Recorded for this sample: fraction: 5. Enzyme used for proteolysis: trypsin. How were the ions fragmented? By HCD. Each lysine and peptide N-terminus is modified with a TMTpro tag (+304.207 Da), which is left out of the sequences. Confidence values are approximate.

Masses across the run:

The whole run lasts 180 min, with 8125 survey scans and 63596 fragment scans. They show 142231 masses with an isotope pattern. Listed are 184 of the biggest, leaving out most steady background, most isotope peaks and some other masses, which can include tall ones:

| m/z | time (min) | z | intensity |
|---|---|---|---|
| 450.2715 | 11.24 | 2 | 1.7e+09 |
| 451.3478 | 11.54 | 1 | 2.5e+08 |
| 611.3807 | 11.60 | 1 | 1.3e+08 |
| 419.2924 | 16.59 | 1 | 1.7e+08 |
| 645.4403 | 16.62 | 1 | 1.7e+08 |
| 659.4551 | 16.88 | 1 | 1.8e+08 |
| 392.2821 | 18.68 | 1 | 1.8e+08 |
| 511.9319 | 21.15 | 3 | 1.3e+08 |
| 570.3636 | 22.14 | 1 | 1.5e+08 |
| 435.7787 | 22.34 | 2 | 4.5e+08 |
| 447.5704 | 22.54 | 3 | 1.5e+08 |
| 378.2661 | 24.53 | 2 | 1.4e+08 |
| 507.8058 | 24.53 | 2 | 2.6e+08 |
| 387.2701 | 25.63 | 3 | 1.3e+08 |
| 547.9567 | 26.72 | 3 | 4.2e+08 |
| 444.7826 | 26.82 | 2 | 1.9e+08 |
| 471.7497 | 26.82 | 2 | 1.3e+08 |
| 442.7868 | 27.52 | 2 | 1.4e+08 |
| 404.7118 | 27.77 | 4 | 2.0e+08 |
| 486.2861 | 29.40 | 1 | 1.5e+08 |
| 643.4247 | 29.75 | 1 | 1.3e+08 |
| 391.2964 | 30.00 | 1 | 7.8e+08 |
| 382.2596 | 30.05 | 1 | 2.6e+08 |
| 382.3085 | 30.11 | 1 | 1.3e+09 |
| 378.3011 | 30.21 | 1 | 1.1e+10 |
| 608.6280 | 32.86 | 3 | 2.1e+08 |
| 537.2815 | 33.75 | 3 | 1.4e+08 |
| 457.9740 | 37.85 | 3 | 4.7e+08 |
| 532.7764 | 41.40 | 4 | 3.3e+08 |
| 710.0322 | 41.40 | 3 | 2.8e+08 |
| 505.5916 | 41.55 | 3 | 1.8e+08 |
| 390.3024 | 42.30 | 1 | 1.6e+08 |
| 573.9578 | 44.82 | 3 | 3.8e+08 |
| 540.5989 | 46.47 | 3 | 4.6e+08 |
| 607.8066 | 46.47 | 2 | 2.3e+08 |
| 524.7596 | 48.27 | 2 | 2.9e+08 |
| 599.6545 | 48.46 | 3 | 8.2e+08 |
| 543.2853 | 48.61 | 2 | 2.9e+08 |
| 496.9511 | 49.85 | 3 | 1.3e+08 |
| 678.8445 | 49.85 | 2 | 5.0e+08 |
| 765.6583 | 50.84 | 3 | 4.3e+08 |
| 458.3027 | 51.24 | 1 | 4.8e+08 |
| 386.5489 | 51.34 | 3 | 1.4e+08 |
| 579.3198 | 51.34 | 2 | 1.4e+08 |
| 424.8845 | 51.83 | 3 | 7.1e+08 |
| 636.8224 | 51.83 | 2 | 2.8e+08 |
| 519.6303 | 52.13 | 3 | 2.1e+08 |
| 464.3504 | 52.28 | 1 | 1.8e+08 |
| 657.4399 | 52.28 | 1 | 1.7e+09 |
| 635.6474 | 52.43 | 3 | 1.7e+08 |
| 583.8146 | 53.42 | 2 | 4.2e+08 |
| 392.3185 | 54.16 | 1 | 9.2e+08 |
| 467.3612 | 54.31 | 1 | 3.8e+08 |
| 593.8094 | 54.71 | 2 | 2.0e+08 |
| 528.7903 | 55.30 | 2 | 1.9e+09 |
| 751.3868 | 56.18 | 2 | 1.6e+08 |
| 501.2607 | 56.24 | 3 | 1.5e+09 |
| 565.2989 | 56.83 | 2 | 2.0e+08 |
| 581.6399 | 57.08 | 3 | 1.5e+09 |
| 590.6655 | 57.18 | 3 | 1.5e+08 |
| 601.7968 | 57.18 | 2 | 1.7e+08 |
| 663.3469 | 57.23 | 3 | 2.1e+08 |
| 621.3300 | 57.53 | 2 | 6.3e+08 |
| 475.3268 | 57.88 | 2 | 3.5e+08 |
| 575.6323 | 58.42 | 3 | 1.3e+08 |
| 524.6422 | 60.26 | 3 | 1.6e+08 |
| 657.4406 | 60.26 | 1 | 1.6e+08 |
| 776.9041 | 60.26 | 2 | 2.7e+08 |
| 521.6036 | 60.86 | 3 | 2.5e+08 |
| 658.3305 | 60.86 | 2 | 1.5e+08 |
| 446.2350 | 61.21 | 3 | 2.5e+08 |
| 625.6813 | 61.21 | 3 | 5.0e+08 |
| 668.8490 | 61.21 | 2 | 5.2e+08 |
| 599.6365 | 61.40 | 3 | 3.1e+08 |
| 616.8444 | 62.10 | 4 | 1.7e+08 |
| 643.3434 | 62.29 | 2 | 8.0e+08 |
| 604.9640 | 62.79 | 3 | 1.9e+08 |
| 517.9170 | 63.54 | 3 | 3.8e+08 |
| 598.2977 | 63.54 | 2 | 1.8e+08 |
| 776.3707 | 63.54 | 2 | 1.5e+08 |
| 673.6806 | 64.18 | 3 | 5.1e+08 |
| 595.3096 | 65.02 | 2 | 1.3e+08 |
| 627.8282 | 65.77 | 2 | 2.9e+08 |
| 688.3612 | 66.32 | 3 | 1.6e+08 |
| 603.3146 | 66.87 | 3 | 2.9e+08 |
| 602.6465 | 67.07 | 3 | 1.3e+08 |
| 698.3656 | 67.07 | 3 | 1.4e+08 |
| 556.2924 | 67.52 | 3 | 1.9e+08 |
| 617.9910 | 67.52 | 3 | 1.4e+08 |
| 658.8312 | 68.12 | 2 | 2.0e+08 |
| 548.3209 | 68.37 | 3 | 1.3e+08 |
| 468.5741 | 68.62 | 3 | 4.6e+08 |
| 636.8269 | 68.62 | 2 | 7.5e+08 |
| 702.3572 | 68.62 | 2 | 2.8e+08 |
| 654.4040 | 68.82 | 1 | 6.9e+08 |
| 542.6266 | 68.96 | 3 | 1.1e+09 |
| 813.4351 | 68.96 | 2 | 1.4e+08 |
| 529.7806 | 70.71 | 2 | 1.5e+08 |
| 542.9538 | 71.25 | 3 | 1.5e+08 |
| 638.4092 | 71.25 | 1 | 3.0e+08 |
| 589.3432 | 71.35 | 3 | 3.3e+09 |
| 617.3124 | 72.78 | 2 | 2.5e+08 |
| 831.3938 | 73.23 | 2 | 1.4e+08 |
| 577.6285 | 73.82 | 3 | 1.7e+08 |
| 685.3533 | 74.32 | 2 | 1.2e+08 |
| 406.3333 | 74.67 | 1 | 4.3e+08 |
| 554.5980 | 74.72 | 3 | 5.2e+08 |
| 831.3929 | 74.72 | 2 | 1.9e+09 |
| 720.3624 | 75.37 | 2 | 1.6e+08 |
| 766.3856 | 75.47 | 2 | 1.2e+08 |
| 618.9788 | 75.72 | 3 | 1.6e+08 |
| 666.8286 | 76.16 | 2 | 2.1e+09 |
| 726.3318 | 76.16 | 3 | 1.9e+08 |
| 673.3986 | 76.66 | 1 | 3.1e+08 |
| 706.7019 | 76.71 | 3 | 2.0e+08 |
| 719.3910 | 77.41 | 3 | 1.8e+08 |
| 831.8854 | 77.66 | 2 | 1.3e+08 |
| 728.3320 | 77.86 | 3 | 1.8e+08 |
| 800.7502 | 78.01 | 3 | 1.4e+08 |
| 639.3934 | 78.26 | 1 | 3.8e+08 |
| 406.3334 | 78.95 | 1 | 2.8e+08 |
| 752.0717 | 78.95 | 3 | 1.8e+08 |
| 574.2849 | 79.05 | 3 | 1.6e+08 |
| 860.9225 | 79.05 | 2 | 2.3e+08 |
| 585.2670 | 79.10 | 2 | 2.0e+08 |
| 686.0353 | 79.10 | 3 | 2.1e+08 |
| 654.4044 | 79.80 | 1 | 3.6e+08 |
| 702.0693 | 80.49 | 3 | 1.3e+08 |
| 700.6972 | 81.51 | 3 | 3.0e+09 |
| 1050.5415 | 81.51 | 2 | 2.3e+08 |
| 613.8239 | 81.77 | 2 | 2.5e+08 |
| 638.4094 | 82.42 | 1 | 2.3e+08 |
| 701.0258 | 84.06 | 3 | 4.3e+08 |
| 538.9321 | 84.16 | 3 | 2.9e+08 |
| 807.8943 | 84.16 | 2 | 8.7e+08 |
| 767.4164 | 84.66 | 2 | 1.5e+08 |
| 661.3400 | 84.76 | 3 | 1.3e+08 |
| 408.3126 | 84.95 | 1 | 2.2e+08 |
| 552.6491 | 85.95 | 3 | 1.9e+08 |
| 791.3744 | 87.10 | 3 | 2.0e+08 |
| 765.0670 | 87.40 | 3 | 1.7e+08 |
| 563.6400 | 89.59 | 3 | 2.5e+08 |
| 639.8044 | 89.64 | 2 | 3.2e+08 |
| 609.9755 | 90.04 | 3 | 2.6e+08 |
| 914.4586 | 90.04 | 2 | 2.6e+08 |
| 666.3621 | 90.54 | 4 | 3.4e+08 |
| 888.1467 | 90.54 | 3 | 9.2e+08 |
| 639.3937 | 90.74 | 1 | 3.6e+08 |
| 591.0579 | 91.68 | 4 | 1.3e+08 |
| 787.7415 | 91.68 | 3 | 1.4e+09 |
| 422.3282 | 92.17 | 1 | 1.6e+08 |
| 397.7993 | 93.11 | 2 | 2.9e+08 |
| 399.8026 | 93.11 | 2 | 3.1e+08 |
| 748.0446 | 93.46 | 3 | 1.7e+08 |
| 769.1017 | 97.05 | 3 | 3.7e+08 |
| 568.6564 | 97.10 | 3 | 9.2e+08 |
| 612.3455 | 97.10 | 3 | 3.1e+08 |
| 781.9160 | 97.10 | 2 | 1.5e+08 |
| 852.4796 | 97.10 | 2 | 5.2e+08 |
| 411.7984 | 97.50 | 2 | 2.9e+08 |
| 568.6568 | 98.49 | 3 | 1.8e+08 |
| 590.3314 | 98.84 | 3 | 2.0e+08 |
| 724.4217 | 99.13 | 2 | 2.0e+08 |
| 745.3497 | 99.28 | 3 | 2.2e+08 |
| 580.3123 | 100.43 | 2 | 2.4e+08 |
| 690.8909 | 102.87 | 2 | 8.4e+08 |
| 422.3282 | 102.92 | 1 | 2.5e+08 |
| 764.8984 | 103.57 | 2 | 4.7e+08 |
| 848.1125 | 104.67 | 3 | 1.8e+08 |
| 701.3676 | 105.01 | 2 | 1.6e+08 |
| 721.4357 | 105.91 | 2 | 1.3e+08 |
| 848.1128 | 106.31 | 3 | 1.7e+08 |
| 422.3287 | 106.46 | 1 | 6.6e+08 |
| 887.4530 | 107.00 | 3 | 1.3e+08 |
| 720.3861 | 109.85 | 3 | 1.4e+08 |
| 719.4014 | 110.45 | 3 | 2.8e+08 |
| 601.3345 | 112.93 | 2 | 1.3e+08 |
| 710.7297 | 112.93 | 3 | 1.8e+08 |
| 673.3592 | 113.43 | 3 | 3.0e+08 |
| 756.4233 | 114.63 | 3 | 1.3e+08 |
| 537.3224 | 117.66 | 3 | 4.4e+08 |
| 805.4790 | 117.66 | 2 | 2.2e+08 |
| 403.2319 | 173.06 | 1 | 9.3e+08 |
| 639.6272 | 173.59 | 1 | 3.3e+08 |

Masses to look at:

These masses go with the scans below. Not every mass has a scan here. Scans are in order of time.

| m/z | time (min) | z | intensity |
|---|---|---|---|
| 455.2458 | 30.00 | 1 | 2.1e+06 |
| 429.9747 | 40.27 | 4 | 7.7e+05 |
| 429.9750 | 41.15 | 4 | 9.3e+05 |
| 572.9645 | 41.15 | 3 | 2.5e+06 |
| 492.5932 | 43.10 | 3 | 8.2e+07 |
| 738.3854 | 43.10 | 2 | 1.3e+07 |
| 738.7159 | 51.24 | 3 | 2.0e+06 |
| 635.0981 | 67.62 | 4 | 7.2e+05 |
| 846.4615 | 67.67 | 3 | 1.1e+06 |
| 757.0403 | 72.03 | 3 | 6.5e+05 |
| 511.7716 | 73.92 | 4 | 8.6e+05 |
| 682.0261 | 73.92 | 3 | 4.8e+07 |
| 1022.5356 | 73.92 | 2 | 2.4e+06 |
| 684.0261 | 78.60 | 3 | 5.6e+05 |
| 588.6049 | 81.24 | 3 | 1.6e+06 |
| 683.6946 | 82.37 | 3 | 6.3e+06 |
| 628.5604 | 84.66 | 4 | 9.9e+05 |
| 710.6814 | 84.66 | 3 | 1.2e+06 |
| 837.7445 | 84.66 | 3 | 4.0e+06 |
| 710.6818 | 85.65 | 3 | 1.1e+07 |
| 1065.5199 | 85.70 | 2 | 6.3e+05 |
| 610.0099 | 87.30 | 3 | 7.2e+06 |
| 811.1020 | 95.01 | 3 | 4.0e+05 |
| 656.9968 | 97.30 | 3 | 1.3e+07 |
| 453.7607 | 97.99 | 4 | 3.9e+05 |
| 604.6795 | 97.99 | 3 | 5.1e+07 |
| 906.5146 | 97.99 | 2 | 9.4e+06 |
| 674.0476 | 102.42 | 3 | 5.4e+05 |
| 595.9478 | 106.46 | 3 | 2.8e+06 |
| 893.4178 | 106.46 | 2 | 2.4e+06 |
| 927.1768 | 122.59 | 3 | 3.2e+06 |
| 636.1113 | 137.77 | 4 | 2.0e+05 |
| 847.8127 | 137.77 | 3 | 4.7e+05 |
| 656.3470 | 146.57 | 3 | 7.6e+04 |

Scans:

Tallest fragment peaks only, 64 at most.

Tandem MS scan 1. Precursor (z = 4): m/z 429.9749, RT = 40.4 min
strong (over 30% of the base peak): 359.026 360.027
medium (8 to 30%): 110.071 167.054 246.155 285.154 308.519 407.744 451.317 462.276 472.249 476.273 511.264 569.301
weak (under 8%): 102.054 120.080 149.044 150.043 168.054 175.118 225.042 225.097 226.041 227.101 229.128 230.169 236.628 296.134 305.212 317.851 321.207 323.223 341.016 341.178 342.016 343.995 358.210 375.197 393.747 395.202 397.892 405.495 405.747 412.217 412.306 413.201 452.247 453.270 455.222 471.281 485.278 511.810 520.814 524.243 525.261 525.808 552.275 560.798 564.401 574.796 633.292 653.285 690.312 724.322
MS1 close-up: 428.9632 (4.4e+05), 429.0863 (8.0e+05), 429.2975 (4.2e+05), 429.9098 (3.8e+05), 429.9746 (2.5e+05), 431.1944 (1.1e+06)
Best hit: NRAS[Phospho]VHVPPEAR, highly likely
Identified fragments:
175.12 → y1+
246.16 → y2+
375.20 → y3+
472.25 → y4+
236.63 → y4++
569.30 → y5+
285.15 → y5++
525.26 → b6++
574.80 → b7++
229.13 → y2-NH3+
455.22 → y4-NH3+
552.28 → y5-NH3+
358.21 → b4-H3PO4++
407.74 → b5-H3PO4++
476.27 → b6-H3PO4++
525.81 → b7-H3PO4++
102.05 → immonium E
110.07 → immonium H
305.21 → whole tag

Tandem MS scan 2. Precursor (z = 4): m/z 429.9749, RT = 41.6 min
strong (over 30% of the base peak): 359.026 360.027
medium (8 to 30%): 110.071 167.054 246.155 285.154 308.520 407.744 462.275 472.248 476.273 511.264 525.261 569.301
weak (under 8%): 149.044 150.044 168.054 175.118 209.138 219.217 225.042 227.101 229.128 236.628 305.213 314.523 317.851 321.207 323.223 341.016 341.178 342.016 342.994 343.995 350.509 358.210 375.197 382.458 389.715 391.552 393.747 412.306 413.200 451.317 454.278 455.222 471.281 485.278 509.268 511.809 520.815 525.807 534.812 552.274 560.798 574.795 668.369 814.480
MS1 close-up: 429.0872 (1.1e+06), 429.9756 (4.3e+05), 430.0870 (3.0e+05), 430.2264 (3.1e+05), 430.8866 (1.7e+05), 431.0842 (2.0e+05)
Same precursor as scan 1. Recurring here: scan 1's b7++, y1+, y2+, y3+, y4+, y4++, y5+ and y5++.
Best hit: NRAS[Phospho]VHVPPEAR, highly likely
Identified fragments:
175.12 → y1+
246.16 → y2+
375.20 → y3+
472.25 → y4+
236.63 → y4++
569.30 → y5+
285.15 → y5++
668.37 → y6+
525.26 → b6++
350.51 → b6+++
574.80 → b7++
229.13 → y2-NH3+
455.22 → y4-NH3+
552.27 → y5-NH3+
358.21 → b4-H3PO4++
814.48 → b5-H3PO4+
407.74 → b5-H3PO4++
476.27 → b6-H3PO4++
525.81 → b7-H3PO4++
110.07 → immonium H
305.21 → whole tag

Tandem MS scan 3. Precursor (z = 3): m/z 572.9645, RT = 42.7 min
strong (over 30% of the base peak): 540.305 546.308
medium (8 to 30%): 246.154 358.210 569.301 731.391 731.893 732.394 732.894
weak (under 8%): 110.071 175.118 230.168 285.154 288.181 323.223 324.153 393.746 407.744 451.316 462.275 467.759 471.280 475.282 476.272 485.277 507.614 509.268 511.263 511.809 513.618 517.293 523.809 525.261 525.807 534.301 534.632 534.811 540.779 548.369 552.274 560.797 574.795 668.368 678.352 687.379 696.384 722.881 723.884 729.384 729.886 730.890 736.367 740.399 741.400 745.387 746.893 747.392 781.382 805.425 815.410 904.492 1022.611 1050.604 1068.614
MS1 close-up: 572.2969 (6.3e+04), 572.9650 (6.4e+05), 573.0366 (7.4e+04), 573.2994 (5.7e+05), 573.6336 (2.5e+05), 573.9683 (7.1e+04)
Same neutral mass as scan 1, at another charge, but 2 min later. Recurring here: scan 1's b6++, b7++, y1+, y2+, y5+ and y5++.
Best hit: NRAS[Phospho]VHVPPEAR, highly likely
Identified fragments:
175.12 → y1+
246.15 → y2+
569.30 → y5+
285.15 → y5++
668.37 → y6+
805.43 → y7+
904.49 → y8+
288.18 → b2++
525.26 → b6++
574.80 → b7++
736.37 → b10++
552.27 → y5-NH3+
358.21 → b4-H3PO4++
407.74 → b5-H3PO4++
476.27 → b6-H3PO4++
1050.60 → b7-H3PO4+
525.81 → b7-H3PO4++
687.38 → b10-H3PO4++
540.31 → parent-H3PO4+++
324.15 → int(PPE)
110.07 → immonium H

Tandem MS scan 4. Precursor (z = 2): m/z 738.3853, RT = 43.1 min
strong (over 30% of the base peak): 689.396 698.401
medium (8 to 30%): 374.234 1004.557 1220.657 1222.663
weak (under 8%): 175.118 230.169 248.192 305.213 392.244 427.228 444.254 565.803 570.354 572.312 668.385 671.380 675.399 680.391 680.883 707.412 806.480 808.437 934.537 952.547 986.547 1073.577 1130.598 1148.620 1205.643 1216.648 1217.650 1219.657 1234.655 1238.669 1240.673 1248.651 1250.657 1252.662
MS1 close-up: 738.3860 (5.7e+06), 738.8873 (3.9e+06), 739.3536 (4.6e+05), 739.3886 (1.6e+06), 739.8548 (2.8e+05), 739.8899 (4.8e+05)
Best hit: S[Phospho]PVHVQPTAR, almost certain
Identified fragments:
175.12 → y1+
444.25 → y4+
572.31 → y5+
671.38 → y6+
808.44 → y7+
1004.56 → y9+
427.23 → y4-NH3+
986.55 → y9-H2O+
570.35 → b3-H3PO4+
707.41 → b4-H3PO4+
806.48 → b5-H3PO4+
934.54 → b6-H3PO4+
689.40 → parent-H3PO4++
305.21 → whole tag

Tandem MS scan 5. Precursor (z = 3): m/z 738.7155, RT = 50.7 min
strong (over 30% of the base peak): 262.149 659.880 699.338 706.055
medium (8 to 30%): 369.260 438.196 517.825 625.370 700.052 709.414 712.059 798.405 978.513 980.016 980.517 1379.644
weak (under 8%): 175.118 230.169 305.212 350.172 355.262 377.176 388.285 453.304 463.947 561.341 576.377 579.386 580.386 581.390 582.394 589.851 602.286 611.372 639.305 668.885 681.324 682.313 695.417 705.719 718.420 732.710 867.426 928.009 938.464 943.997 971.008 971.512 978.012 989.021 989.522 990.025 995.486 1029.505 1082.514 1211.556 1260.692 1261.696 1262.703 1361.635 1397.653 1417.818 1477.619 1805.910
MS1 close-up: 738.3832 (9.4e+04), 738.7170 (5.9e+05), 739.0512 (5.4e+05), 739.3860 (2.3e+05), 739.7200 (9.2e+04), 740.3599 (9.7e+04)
Best hit: KPAESGAS[Phospho]VPPQDSR, almost certain
Identified fragments:
175.12 → y1+
262.15 → y2+
377.18 → y3+
602.29 → y5+
699.34 → y6+
350.17 → y6++
798.41 → y7+
1477.62 → y14+
369.26 → b1++
453.30 → b3++
517.83 → b4++
561.34 → b5++
589.85 → b6++
625.37 → b7++
681.32 → y6-H2O+
682.31 → y6-NH3+
867.43 → y8-H3PO4+
938.46 → y9-H3PO4+
995.49 → y10-H3PO4+
1082.51 → y11-H3PO4+
1211.56 → y12-H3PO4+
1379.64 → y14-H3PO4+
659.88 → b8-H3PO4++
1417.82 → b9-H3PO4+
709.41 → b9-H3PO4++
928.01 → b13-H3PO4++
706.06 → parent-H3PO4+++
732.71 → parent-H2O+++
438.20 → int(PPQD)
305.21 → whole tag

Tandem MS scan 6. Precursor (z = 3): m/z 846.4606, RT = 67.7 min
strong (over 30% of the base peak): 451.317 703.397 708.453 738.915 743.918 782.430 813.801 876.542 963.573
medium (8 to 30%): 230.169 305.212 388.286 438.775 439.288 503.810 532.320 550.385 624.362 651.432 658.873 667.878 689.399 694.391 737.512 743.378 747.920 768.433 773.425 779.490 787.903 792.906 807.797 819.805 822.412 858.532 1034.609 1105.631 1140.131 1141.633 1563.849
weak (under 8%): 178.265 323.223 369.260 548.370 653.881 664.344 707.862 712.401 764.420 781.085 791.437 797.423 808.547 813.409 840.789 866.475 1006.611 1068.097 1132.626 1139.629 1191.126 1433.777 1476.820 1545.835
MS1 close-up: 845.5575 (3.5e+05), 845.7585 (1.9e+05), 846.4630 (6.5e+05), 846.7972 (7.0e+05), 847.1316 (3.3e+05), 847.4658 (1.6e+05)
Best hit: KAS[Phospho]EGPSSAASPAGTVK, almost certain
Identified fragments:
451.32 → y1+
550.39 → y2+
651.43 → y3+
708.45 → y4+
779.49 → y5+
876.54 → y6+
438.78 → y6++
963.57 → y7+
1034.61 → y8+
1433.78 → y13+
737.51 → b1+
369.26 → b1++
808.55 → b2+
787.90 → b10++
858.53 → y6-H2O+
439.29 → b3-H3PO4++
1006.61 → b4-H3PO4+
503.81 → b4-H3PO4++
532.32 → b5-H3PO4++
624.36 → b7-H3PO4++
664.34 → b7-H2O++
667.88 → b8-H3PO4++
707.86 → b8-H2O++
703.40 → b9-H3PO4++
743.38 → b9-H2O++
1476.82 → b10-H3PO4+
738.92 → b10-H3PO4++
1563.85 → b11-H3PO4+
782.43 → b11-H3PO4++
822.41 → b11-H2O++
866.48 → b13-H3PO4++
813.80 → parent-H3PO4+++
840.79 → parent-NH3+++
305.21 → whole tag

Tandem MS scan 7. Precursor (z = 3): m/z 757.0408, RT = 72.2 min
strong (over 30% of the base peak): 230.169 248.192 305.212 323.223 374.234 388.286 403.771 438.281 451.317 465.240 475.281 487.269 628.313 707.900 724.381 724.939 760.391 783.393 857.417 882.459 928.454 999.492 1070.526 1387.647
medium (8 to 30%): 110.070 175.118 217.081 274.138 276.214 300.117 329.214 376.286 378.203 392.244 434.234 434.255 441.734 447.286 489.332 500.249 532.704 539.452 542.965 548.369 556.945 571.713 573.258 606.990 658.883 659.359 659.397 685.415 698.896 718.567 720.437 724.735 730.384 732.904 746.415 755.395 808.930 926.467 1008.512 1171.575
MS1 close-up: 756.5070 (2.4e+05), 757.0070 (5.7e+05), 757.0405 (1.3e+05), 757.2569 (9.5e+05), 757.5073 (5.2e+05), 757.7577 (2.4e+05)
Best hit: TS[Phospho]PLVSETAAATQGHTASR, highly likely / T[Phospho]SPLVSETAAATQGHTASR, less likely
These differ only in where the modification sits.
Identified fragments for the leading candidate:
175.12 → y1+
434.23 → y4+
628.31 → y6+
857.42 → y8+
928.45 → y9+
999.49 → y10+
500.25 → y10++
1070.53 → y11+
1171.58 → y12+
1387.65 → y14+
573.26 → b2+
783.39 → b4+
882.46 → b5+
475.28 → b2-H3PO4+
685.42 → b4-H3PO4+
755.40 → a4+
724.38 → parent-H3PO4+++
110.07 → immonium H
305.21 → whole tag

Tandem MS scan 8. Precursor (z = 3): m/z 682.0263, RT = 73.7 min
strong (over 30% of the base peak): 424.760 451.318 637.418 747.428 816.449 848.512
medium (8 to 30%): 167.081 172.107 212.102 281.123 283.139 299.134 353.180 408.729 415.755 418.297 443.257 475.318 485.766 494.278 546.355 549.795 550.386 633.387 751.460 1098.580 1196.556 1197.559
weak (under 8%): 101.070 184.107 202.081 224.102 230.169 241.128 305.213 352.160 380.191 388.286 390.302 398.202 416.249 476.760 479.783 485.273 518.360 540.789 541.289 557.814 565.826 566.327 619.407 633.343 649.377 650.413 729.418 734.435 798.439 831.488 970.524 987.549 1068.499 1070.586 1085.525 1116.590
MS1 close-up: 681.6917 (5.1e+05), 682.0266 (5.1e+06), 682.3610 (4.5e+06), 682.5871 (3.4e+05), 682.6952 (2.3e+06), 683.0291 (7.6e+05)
Best hit: LGASNS[Phospho]PGQPNSVK, almost certain
Identified fragments:
451.32 → y1+
550.39 → y2+
637.42 → y3+
751.46 → y4+
848.51 → y5+
424.76 → y5++
565.83 → y8++
418.30 → b1+
475.32 → b2+
546.36 → b3+
633.39 → b4+
747.43 → b5+
1068.50 → b8+
1196.56 → b9+
619.41 → y3-H2O+
734.44 → y4-NH3+
831.49 → y5-NH3+
415.76 → y5-H2O++
416.25 → y5-NH3++
479.78 → y6-H2O++
729.42 → b5-H2O+
816.45 → b6-H3PO4+
970.52 → b8-H3PO4+
1098.58 → b9-H3PO4+
390.30 → a1+
518.36 → a3+
184.11 → int(PN-CO)
202.08 → int(SN)
212.10 → int(PN)
281.12 → int(PNS-H2O)
283.14 → int(PGQ)
299.13 → int(PNS)
380.19 → int(PGQP)
398.20 → int(PNSV)
101.07 → immonium Q
305.21 → whole tag
566.33 → y8++ isotope
1197.56 → b9+ isotope

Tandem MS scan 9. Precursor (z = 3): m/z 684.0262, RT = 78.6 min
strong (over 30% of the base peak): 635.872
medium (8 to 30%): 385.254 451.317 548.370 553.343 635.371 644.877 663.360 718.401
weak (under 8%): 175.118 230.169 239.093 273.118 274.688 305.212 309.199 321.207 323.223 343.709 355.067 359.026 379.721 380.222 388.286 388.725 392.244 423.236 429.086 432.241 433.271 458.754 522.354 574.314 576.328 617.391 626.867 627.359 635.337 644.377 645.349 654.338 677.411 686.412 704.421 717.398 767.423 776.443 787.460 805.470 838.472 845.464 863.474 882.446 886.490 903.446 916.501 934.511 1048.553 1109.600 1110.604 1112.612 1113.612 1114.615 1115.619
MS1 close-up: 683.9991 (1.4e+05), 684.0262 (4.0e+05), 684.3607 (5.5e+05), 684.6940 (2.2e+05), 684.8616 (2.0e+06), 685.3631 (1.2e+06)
Best hit: SPSSLSANVTSS[Phospho]PK, almost certain
Identified fragments:
451.32 → y1+
548.37 → y2+
274.69 → y2++
903.45 → y5+
392.24 → b1+
576.33 → b3+
663.36 → b4+
776.44 → b5+
863.47 → b6+
934.51 → b7+
1048.55 → b8+
617.39 → y3-H3PO4+
309.20 → y3-H3PO4++
704.42 → y4-H3PO4+
805.47 → y5-H3PO4+
645.35 → b4-H2O+
845.46 → b6-H2O+
916.50 → b7-H2O+
273.12 → int(SAN)
305.21 → whole tag

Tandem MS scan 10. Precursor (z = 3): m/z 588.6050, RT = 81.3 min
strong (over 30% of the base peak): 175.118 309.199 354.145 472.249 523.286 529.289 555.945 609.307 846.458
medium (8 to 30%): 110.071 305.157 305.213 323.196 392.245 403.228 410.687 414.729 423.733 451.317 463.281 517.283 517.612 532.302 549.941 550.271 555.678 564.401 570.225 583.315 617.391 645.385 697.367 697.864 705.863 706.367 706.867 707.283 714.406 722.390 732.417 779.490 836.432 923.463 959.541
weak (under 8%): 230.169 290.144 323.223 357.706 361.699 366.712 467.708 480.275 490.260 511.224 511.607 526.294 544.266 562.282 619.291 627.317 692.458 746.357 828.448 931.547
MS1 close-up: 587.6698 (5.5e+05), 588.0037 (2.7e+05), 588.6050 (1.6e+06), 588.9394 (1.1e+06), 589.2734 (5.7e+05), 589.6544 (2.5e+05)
Best hit: SAS[Phospho]LSNLHS[Phospho]LDR, almost certain
Identified fragments:
175.12 → y1+
290.14 → y2+
403.23 → y3+
570.23 → y4+
707.28 → y5+
354.15 → y5++
410.69 → y6++
467.71 → y7++
511.22 → y8++
392.25 → b1+
463.28 → b2+
472.25 → y4-H3PO4+
609.31 → y5-H3PO4+
305.16 → y5-H3PO4++
722.39 → y6-H3PO4+
361.70 → y6-H3PO4++
836.43 → y7-H3PO4+
923.46 → y8-H3PO4+
532.30 → b3-H3PO4+
645.39 → b4-H3PO4+
732.42 → b5-H3PO4+
846.46 → b6-H3PO4+
959.54 → b7-H3PO4+
746.36 → b11-H3PO4++
555.95 → parent-H3PO4+++
110.07 → immonium H
305.21 → whole tag

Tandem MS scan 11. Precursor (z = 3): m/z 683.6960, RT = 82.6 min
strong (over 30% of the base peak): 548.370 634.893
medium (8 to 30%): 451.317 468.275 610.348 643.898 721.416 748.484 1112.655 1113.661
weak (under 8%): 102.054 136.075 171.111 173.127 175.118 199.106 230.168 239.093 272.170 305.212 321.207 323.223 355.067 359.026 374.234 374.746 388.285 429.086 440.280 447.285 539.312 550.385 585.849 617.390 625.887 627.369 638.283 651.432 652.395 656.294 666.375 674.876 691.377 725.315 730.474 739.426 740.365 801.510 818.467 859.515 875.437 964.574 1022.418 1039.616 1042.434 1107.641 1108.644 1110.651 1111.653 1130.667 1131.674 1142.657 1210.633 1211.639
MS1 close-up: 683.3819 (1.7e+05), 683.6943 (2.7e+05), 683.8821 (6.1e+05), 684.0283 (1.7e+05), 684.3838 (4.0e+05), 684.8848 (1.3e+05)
Best hit: S[Phospho]PSSTESLQPTVK, highly likely
Identified fragments:
451.32 → y1+
550.39 → y2+
651.43 → y3+
748.48 → y4+
374.75 → y4++
656.29 → b3+
730.47 → y4-H2O+
859.52 → y5-NH3+
638.28 → b3-H2O+
725.32 → b4-H2O+
875.44 → b6-H3PO4+
1042.43 → b7-H2O+
102.05 → immonium E
305.21 → whole tag

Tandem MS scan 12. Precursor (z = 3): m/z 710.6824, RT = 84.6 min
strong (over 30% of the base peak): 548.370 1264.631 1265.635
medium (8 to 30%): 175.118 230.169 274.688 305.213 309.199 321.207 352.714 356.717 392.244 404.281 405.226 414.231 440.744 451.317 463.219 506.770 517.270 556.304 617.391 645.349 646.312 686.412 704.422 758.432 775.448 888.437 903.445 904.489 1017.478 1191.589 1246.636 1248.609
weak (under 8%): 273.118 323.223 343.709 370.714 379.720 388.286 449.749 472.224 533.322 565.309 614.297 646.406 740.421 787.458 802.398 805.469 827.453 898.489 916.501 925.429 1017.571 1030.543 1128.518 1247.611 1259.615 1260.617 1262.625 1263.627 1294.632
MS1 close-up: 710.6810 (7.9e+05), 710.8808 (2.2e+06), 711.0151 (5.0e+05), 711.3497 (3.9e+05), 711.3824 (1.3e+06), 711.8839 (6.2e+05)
Against scan 9, the neutral mass is about 79.97 Da heavier. Shared peaks include scan 9's b1+, y1+, y2+, y2++ and y5+. Moved by the same mass: that scan's b8+ to 1128.52.
Best hit: SPSS[Phospho]LSANVTSS[Phospho]PK, about even / SPS[Phospho]SLSANVTSS[Phospho]PK, about even
These differ only in where the modification sits.
Identified fragments for the leading candidate:
451.32 → y1+
548.37 → y2+
274.69 → y2++
802.40 → y4+
903.45 → y5+
392.24 → b1+
1128.52 → b8+
617.39 → y3-H3PO4+
309.20 → y3-H3PO4++
704.42 → y4-H3PO4+
352.71 → y4-H3PO4++
805.47 → y5-H3PO4+
645.35 → b4-H3PO4+
758.43 → b5-H3PO4+
925.43 → b6-H2O+
916.50 → b7-H3PO4+
1030.54 → b8-H3PO4+
273.12 → int(SAN)
305.21 → whole tag

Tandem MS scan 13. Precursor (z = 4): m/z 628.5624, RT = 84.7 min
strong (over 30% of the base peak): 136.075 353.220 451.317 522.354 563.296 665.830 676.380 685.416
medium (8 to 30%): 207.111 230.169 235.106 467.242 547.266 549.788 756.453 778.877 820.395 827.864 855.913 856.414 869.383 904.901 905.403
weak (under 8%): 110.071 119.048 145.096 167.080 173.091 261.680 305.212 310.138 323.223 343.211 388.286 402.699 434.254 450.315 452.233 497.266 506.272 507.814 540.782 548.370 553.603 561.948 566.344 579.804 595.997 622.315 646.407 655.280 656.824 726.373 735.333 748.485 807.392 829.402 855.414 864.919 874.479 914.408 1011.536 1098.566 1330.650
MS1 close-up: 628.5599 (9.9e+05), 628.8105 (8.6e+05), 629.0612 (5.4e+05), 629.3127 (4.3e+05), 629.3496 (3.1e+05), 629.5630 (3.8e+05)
Best hit: EEIPTHSYS[Phospho]PETAYAK, highly likely / EEIPTHS[Phospho]YSPETAYAK, less likely
These differ only in where the modification sits.
Identified fragments for the leading candidate:
451.32 → y1+
522.35 → y2+
261.68 → y2++
685.42 → y3+
343.21 → y3++
756.45 → y4+
434.25 → b1+
563.30 → b2+
676.38 → b3+
874.48 → b5+
1011.54 → b6+
506.27 → b6++
1098.57 → b7+
549.79 → b7++
827.86 → b11++
497.27 → b6-H2O++
540.78 → b7-H2O++
622.32 → b8-H2O++
1330.65 → b9-H3PO4+
665.83 → b9-H3PO4++
778.88 → b11-H3PO4++
829.40 → b12-H3PO4++
869.38 → b12-H2O++
864.92 → b13-H3PO4++
904.90 → b13-H2O++
145.10 → int(TA-CO)
173.09 → int(TA)
207.11 → int(AY-CO)
235.11 → int(AY)
110.07 → immonium H
136.08 → immonium Y
305.21 → whole tag
905.40 → b13-H2O++ isotope

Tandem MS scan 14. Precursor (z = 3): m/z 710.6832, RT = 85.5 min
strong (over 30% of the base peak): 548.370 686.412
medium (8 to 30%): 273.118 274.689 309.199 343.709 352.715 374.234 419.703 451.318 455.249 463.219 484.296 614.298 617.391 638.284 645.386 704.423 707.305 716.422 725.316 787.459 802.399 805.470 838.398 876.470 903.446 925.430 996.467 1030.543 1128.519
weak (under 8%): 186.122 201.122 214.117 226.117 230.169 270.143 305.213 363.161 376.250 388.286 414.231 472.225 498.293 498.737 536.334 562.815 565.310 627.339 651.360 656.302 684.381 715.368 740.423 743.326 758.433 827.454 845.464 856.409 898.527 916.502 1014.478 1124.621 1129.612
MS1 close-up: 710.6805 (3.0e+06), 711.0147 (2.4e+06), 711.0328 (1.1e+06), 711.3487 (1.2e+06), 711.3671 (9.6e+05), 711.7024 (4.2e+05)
Relative to scan 9, the neutral mass is about 79.97 Da heavier. Shared peaks include scan 9's y1+, y2+, y2++ and y5+. Shifted by that mass: that scan's b4+ to 743.33, b5+ to 856.41, b7+ to 1014.48, b8+ to 1128.52.
Best hit: S[Phospho]PSSLSANVTSS[Phospho]PK, almost certain
Identified fragments:
451.32 → y1+
548.37 → y2+
274.69 → y2++
715.37 → y3+
802.40 → y4+
903.45 → y5+
743.33 → b4+
856.41 → b5+
1014.48 → b7+
1128.52 → b8+
617.39 → y3-H3PO4+
309.20 → y3-H3PO4++
704.42 → y4-H3PO4+
352.72 → y4-H3PO4++
805.47 → y5-H3PO4+
638.28 → b3-H2O+
725.32 → b4-H2O+
758.43 → b5-H3PO4+
838.40 → b5-H2O+
845.46 → b6-H3PO4+
925.43 → b6-H2O+
916.50 → b7-H3PO4+
996.47 → b7-H2O+
1030.54 → b8-H3PO4+
1129.61 → b9-H3PO4+
186.12 → int(NV-CO)
201.12 → int(SL)
214.12 → int(NV)
273.12 → int(SAN)
305.21 → whole tag

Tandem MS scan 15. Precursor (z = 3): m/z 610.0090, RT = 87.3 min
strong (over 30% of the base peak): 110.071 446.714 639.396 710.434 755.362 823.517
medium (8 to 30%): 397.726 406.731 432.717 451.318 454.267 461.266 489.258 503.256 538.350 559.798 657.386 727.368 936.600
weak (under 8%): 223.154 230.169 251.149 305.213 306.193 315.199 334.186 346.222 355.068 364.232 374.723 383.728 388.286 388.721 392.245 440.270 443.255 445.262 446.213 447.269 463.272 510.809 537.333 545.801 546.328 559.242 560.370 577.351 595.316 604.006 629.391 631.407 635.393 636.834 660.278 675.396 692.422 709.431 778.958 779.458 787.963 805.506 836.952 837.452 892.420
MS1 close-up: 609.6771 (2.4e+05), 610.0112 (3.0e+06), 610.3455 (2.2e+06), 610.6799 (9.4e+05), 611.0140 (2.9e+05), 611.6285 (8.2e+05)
Best hit: SS[Phospho]PVHIIATSK, highly likely
Identified fragments:
451.32 → y1+
538.35 → y2+
639.40 → y3+
710.43 → y4+
823.52 → y5+
936.60 → y6+
537.33 → y7++
635.39 → y9++
392.25 → b1+
559.24 → b2+
755.36 → b4+
892.42 → b5+
446.71 → b5++
503.26 → b6++
559.80 → b7++
595.32 → b8++
692.42 → y4-H2O+
805.51 → y5-H2O+
461.27 → b2-H3PO4+
657.39 → b4-H3PO4+
397.73 → b5-H3PO4++
454.27 → b6-H3PO4++
510.81 → b7-H3PO4++
546.33 → b8-H3PO4++
636.83 → b9-H2O++
727.37 → a4+
577.35 → parent-H3PO4+++
604.01 → parent-H2O+++
223.15 → int(HI-CO)
251.15 → int(HI)
334.19 → int(PVH)
364.23 → int(HII)
447.27 → int(PVHI)
110.07 → immonium H
305.21 → whole tag

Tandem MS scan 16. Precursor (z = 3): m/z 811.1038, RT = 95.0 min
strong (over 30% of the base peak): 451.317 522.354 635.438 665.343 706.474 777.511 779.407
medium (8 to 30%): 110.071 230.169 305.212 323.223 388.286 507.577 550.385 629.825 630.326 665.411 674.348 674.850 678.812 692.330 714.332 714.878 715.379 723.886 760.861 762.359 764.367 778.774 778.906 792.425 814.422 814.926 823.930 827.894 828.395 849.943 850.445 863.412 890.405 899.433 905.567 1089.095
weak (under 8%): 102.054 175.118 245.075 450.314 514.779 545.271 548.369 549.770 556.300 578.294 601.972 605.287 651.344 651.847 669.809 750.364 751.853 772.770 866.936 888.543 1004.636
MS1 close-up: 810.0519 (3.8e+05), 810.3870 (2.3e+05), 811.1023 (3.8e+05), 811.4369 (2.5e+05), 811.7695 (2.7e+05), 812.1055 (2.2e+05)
Best hit: FRS[Phospho]DVHTEAVQAALAK, more likely than not
Identified fragments:
451.32 → y1+
522.35 → y2+
635.44 → y3+
706.47 → y4+
777.51 → y5+
905.57 → y6+
1004.64 → y7+
890.41 → b4+
678.81 → b8++
714.33 → b9++
827.89 → b11++
863.41 → b12++
888.54 → y6-NH3+
792.43 → b4-H3PO4+
514.78 → b6-H3PO4++
605.29 → b7-H2O++
629.83 → b8-H3PO4++
669.81 → b8-H2O++
665.34 → b9-H3PO4++
714.88 → b10-H3PO4++
778.91 → b11-H3PO4++
814.42 → b12-H3PO4++
849.94 → b13-H3PO4++
102.05 → immonium E
110.07 → immonium H
305.21 → whole tag
630.33 → b8-H3PO4++ isotope
715.38 → b10-H3PO4++ isotope
814.93 → b12-H3PO4++ isotope
828.40 → b11++ isotope
850.45 → b13-H3PO4++ isotope

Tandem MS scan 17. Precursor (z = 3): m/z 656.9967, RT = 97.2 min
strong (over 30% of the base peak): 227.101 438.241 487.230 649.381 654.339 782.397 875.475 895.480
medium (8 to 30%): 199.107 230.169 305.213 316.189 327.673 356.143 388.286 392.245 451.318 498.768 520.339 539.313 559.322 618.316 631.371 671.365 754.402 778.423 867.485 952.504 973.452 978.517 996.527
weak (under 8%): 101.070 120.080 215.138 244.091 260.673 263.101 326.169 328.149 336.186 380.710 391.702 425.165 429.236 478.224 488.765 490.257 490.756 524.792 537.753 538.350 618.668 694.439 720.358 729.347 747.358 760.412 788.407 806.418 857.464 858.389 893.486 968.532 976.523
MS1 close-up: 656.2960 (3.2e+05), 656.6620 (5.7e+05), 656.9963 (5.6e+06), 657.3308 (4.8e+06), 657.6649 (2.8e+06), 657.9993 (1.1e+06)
Best hit: SFDQLTPEES[Phospho]K, almost certain
Identified fragments:
451.32 → y1+
618.32 → y2+
747.36 → y3+
973.45 → y5+
487.23 → y5++
537.75 → y6++
392.25 → b1+
539.31 → b2+
654.34 → b3+
782.40 → b4+
895.48 → b5+
996.53 → b6+
520.34 → y2-H3PO4+
260.67 → y2-H3PO4++
649.38 → y3-H3PO4+
729.35 → y3-H2O+
778.42 → y4-H3PO4+
858.39 → y4-H2O+
875.48 → y5-H3PO4+
438.24 → y5-H3PO4++
478.22 → y5-H2O++
976.52 → y6-H3PO4+
488.77 → y6-H3PO4++
978.52 → b6-H2O+
754.40 → a4+
867.49 → a5+
968.53 → a6+
199.11 → int(TP)
215.14 → int(LT)
227.10 → int(PE)
244.09 → int(DQ)
263.10 → int(FD)
328.15 → int(TPE)
356.14 → int(PEE)
101.07 → immonium Q
120.08 → immonium F
305.21 → whole tag

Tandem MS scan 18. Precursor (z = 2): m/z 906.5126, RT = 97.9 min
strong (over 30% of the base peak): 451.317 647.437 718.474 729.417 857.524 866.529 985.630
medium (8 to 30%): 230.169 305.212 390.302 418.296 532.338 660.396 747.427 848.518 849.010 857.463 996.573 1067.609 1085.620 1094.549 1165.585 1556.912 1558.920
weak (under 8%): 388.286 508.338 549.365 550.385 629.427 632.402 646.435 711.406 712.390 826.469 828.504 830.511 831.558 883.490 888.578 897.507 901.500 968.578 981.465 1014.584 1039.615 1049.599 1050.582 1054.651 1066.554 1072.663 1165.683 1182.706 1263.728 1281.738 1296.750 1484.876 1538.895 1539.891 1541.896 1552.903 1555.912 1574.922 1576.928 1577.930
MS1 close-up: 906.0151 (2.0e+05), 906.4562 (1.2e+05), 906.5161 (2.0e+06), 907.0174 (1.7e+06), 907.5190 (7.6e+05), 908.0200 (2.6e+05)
Best hit: LNQS[Phospho]PGLAPVK, almost certain
Identified fragments:
451.32 → y1+
550.39 → y2+
647.44 → y3+
718.47 → y4+
831.56 → y5+
888.58 → y6+
985.63 → y7+
418.30 → b1+
532.34 → b2+
660.40 → b3+
981.47 → b6+
1094.55 → b7+
1165.59 → b8+
629.43 → y3-H2O+
1054.65 → y8-H3PO4+
1182.71 → y9-H3PO4+
1296.75 → y10-H3PO4+
729.42 → b4-H3PO4+
826.47 → b5-H3PO4+
883.49 → b6-H3PO4+
996.57 → b7-H3PO4+
1067.61 → b8-H3PO4+
1263.73 → b10-H3PO4+
390.30 → a1+
632.40 → a3+
1066.55 → a7+
857.52 → parent-H3PO4++
897.51 → parent-H2O++
305.21 → whole tag

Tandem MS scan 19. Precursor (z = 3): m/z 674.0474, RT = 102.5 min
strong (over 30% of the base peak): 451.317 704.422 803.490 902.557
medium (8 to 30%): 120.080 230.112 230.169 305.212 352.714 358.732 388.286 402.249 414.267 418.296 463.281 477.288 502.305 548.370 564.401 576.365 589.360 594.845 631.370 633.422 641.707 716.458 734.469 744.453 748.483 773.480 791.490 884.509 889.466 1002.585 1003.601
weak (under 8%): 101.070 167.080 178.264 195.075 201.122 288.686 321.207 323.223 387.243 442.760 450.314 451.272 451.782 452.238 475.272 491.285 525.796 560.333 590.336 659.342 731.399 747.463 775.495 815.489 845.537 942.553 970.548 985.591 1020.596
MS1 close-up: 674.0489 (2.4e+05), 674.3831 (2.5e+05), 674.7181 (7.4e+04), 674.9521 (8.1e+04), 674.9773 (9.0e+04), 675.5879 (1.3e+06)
Best hit: GTIQVVTQGTS[Phospho]LK, almost certain
Identified fragments:
451.32 → y1+
564.40 → y2+
731.40 → y3+
889.47 → y5+
463.28 → b2+
576.37 → b3+
704.42 → b4+
803.49 → b5+
902.56 → b6+
1003.60 → b7+
633.42 → y3-H3PO4+
734.47 → y4-H3PO4+
791.49 → y5-H3PO4+
1020.60 → y7-H3PO4+
560.33 → y8-H3PO4++
985.59 → b7-H2O+
548.37 → a3+
775.50 → a5+
201.12 → int(VT)
230.11 → int(TQ)
101.07 → immonium Q
305.21 → whole tag

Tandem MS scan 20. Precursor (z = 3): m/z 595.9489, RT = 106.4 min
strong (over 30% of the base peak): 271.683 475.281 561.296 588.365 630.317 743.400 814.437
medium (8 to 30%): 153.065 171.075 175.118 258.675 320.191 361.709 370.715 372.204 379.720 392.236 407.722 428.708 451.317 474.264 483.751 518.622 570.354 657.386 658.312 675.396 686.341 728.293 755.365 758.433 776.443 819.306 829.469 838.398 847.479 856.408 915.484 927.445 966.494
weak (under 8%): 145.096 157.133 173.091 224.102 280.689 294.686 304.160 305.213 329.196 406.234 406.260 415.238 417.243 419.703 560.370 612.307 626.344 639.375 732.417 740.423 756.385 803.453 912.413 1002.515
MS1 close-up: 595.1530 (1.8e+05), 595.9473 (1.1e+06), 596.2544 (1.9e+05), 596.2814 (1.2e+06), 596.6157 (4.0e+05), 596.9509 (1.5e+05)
Best hit: TS[Phospho]LSTALS[Phospho]SGLER, highly likely
Identified fragments:
175.12 → y1+
304.16 → y2+
417.24 → y3+
474.26 → y4+
561.30 → y5+
728.29 → y6+
912.41 → y8+
406.26 → b1+
686.34 → b3+
630.32 → y6-H3PO4+
743.40 → y7-H3PO4+
372.20 → y7-H3PO4++
814.44 → y8-H3PO4+
407.72 → y8-H3PO4++
915.48 → y9-H3PO4+
1002.52 → y10-H3PO4+
475.28 → b2-H3PO4+
588.37 → b3-H3PO4+
675.40 → b4-H3PO4+
755.37 → b4-H2O+
776.44 → b5-H3PO4+
856.41 → b5-H2O+
847.48 → b6-H3PO4+
927.45 → b6-H2O+
145.10 → int(TA-CO)
173.09 → int(TA)
305.21 → whole tag

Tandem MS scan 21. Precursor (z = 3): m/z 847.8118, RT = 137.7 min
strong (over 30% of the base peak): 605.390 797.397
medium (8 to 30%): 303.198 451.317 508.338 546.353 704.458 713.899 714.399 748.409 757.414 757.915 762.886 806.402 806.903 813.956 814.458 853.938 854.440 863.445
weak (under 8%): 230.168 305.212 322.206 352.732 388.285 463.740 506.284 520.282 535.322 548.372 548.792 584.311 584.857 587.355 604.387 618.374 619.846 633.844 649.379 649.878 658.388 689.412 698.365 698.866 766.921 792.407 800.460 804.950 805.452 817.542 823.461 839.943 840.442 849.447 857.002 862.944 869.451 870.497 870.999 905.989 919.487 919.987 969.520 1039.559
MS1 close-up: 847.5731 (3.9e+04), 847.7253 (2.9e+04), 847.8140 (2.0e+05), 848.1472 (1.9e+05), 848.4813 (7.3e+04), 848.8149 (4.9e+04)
Best hit: RGS[Phospho]ALGIGAVEESLIVPGK, highly likely
Identified fragments:
451.32 → y1+
508.34 → y2+
605.39 → y3+
303.20 → y3++
704.46 → y4+
352.73 → y4++
817.54 → y5+
869.45 → b5+
463.74 → b6++
1039.56 → b7+
520.28 → b7++
548.79 → b8++
584.31 → b9++
633.84 → b10++
698.37 → b11++
762.89 → b12++
806.40 → b13++
862.94 → b14++
919.49 → b15++
587.36 → b3-H3PO4+
658.39 → b4-H3PO4+
535.32 → b9-H3PO4++
584.86 → b10-H3PO4++
649.38 → b11-H3PO4++
713.90 → b12-H3PO4++
757.41 → b13-H3PO4++
797.40 → b13-H2O++
813.96 → b14-H3PO4++
853.94 → b14-H2O++
870.50 → b15-H3PO4++
305.21 → whole tag
649.88 → b11-H3PO4++ isotope
698.87 → b11++ isotope
714.40 → b12-H3PO4++ isotope
757.92 → b13-H3PO4++ isotope
806.90 → b13++ isotope
814.46 → b14-H3PO4++ isotope
854.44 → b14-H2O++ isotope
863.45 → b14++ isotope
871.00 → b15-H3PO4++ isotope

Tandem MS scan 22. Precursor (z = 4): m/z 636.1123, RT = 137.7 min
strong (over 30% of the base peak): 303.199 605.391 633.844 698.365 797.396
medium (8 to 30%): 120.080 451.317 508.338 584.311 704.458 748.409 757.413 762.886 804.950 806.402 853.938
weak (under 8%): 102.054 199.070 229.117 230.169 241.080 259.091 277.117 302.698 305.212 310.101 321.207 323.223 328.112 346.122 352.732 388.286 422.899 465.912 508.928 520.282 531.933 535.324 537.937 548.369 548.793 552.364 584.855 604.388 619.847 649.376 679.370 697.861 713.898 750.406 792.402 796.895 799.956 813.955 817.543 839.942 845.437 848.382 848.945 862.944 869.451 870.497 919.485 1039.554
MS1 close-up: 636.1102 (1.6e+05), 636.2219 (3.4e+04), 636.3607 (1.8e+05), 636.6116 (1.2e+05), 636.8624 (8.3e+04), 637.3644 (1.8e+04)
The same neutral mass as scan 21, in a different charge state and at about the same time. Shared peaks include scan 21's b15++, y1+, y2+, y3+, y3++, y4+, y4++ and y5+.
Best hit: RGS[Phospho]ALGIGAVEESLIVPGK, more likely than not
Identified fragments:
451.32 → y1+
508.34 → y2+
605.39 → y3+
303.20 → y3++
704.46 → y4+
352.73 → y4++
817.54 → y5+
869.45 → b5+
1039.55 → b7+
520.28 → b7++
548.79 → b8++
584.31 → b9++
633.84 → b10++
698.37 → b11++
762.89 → b12++
806.40 → b13++
862.94 → b14++
919.49 → b15++
535.32 → b9-H3PO4++
584.86 → b10-H3PO4++
649.38 → b11-H3PO4++
713.90 → b12-H3PO4++
757.41 → b13-H3PO4++
797.40 → b13-H2O++
813.96 → b14-H3PO4++
853.94 → b14-H2O++
870.50 → b15-H3PO4++
229.12 → int(VE)
241.08 → int(EE-H2O)
259.09 → int(EE)
328.11 → int(EES-H2O)
346.12 → int(EES)
102.05 → immonium E
305.21 → whole tag

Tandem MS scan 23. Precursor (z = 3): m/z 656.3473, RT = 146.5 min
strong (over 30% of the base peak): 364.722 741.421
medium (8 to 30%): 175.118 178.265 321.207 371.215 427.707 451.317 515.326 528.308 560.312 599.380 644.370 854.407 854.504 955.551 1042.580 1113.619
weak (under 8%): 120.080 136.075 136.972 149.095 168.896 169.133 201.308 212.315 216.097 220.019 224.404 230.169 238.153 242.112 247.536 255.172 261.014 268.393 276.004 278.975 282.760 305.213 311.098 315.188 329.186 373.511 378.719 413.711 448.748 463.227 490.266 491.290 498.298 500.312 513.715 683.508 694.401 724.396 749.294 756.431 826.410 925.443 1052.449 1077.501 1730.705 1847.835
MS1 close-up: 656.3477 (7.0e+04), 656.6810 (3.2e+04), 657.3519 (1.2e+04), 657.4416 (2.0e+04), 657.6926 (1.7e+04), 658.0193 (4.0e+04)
Best hit: WS[Phospho]PVASTLPELVQR, almost certain
Identified fragments:
175.12 → y1+
515.33 → y4+
644.37 → y5+
741.42 → y6+
371.22 → y6++
854.50 → y7+
955.55 → y8+
1042.58 → y9+
1113.62 → y10+
491.29 → b1+
854.41 → b4+
925.44 → b5+
498.30 → y4-NH3+
724.40 → y6-NH3+
560.31 → b2-H3PO4+
756.43 → b4-H3PO4+
826.41 → a4+
305.21 → whole tag

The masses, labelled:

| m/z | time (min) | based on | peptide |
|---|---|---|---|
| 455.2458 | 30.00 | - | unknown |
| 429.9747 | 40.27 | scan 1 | NRAS[Phospho]VHVPPEAR |
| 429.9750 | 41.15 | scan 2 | NRAS[Phospho]VHVPPEAR |
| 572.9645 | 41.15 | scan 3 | NRAS[Phospho]VHVPPEAR |
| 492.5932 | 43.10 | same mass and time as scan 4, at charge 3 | S[Phospho]PVHVQPTAR |
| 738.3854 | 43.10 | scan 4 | S[Phospho]PVHVQPTAR |
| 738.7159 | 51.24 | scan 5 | KPAESGAS[Phospho]VPPQDSR |
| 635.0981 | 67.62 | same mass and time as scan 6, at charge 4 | KAS[Phospho]EGPSSAASPAGTVK |
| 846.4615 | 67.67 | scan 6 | KAS[Phospho]EGPSSAASPAGTVK |
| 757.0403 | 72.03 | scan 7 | TS[Phospho]PLVSETAAATQGHTASR (site uncertain) |
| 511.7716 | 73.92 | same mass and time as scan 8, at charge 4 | LGASNS[Phospho]PGQPNSVK |
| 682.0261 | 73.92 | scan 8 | LGASNS[Phospho]PGQPNSVK |
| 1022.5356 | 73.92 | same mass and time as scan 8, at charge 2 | LGASNS[Phospho]PGQPNSVK |
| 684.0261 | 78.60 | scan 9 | SPSSLSANVTSS[Phospho]PK |
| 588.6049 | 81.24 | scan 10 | SAS[Phospho]LSNLHS[Phospho]LDR |
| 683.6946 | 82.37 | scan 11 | S[Phospho]PSSTESLQPTVK |
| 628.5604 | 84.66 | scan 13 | EEIPTHSYS[Phospho]PETAYAK (site uncertain) |
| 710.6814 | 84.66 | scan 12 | SPSS[Phospho]LSANVTSS[Phospho]PK (site uncertain) |
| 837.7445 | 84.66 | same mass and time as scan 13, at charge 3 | EEIPTHSYS[Phospho]PETAYAK (site uncertain) |
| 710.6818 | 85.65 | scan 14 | S[Phospho]PSSLSANVTSS[Phospho]PK |
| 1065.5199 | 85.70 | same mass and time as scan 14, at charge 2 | S[Phospho]PSSLSANVTSS[Phospho]PK |
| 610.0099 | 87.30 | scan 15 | SS[Phospho]PVHIIATSK |
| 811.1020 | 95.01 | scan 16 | FRS[Phospho]DVHTEAVQAALAK (uncertain) |
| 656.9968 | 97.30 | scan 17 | SFDQLTPEES[Phospho]K |
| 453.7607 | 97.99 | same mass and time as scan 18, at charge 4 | LNQS[Phospho]PGLAPVK |
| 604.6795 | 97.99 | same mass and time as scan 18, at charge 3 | LNQS[Phospho]PGLAPVK |
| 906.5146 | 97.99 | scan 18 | LNQS[Phospho]PGLAPVK |
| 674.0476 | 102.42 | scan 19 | GTIQVVTQGTS[Phospho]LK |
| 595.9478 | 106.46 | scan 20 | TS[Phospho]LSTALS[Phospho]SGLER |
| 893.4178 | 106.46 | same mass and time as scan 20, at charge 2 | TS[Phospho]LSTALS[Phospho]SGLER |
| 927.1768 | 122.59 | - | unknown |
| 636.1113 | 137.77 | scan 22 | RGS[Phospho]ALGIGAVEESLIVPGK (uncertain) |
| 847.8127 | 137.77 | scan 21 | RGS[Phospho]ALGIGAVEESLIVPGK |
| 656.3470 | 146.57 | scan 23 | WS[Phospho]PVASTLPELVQR |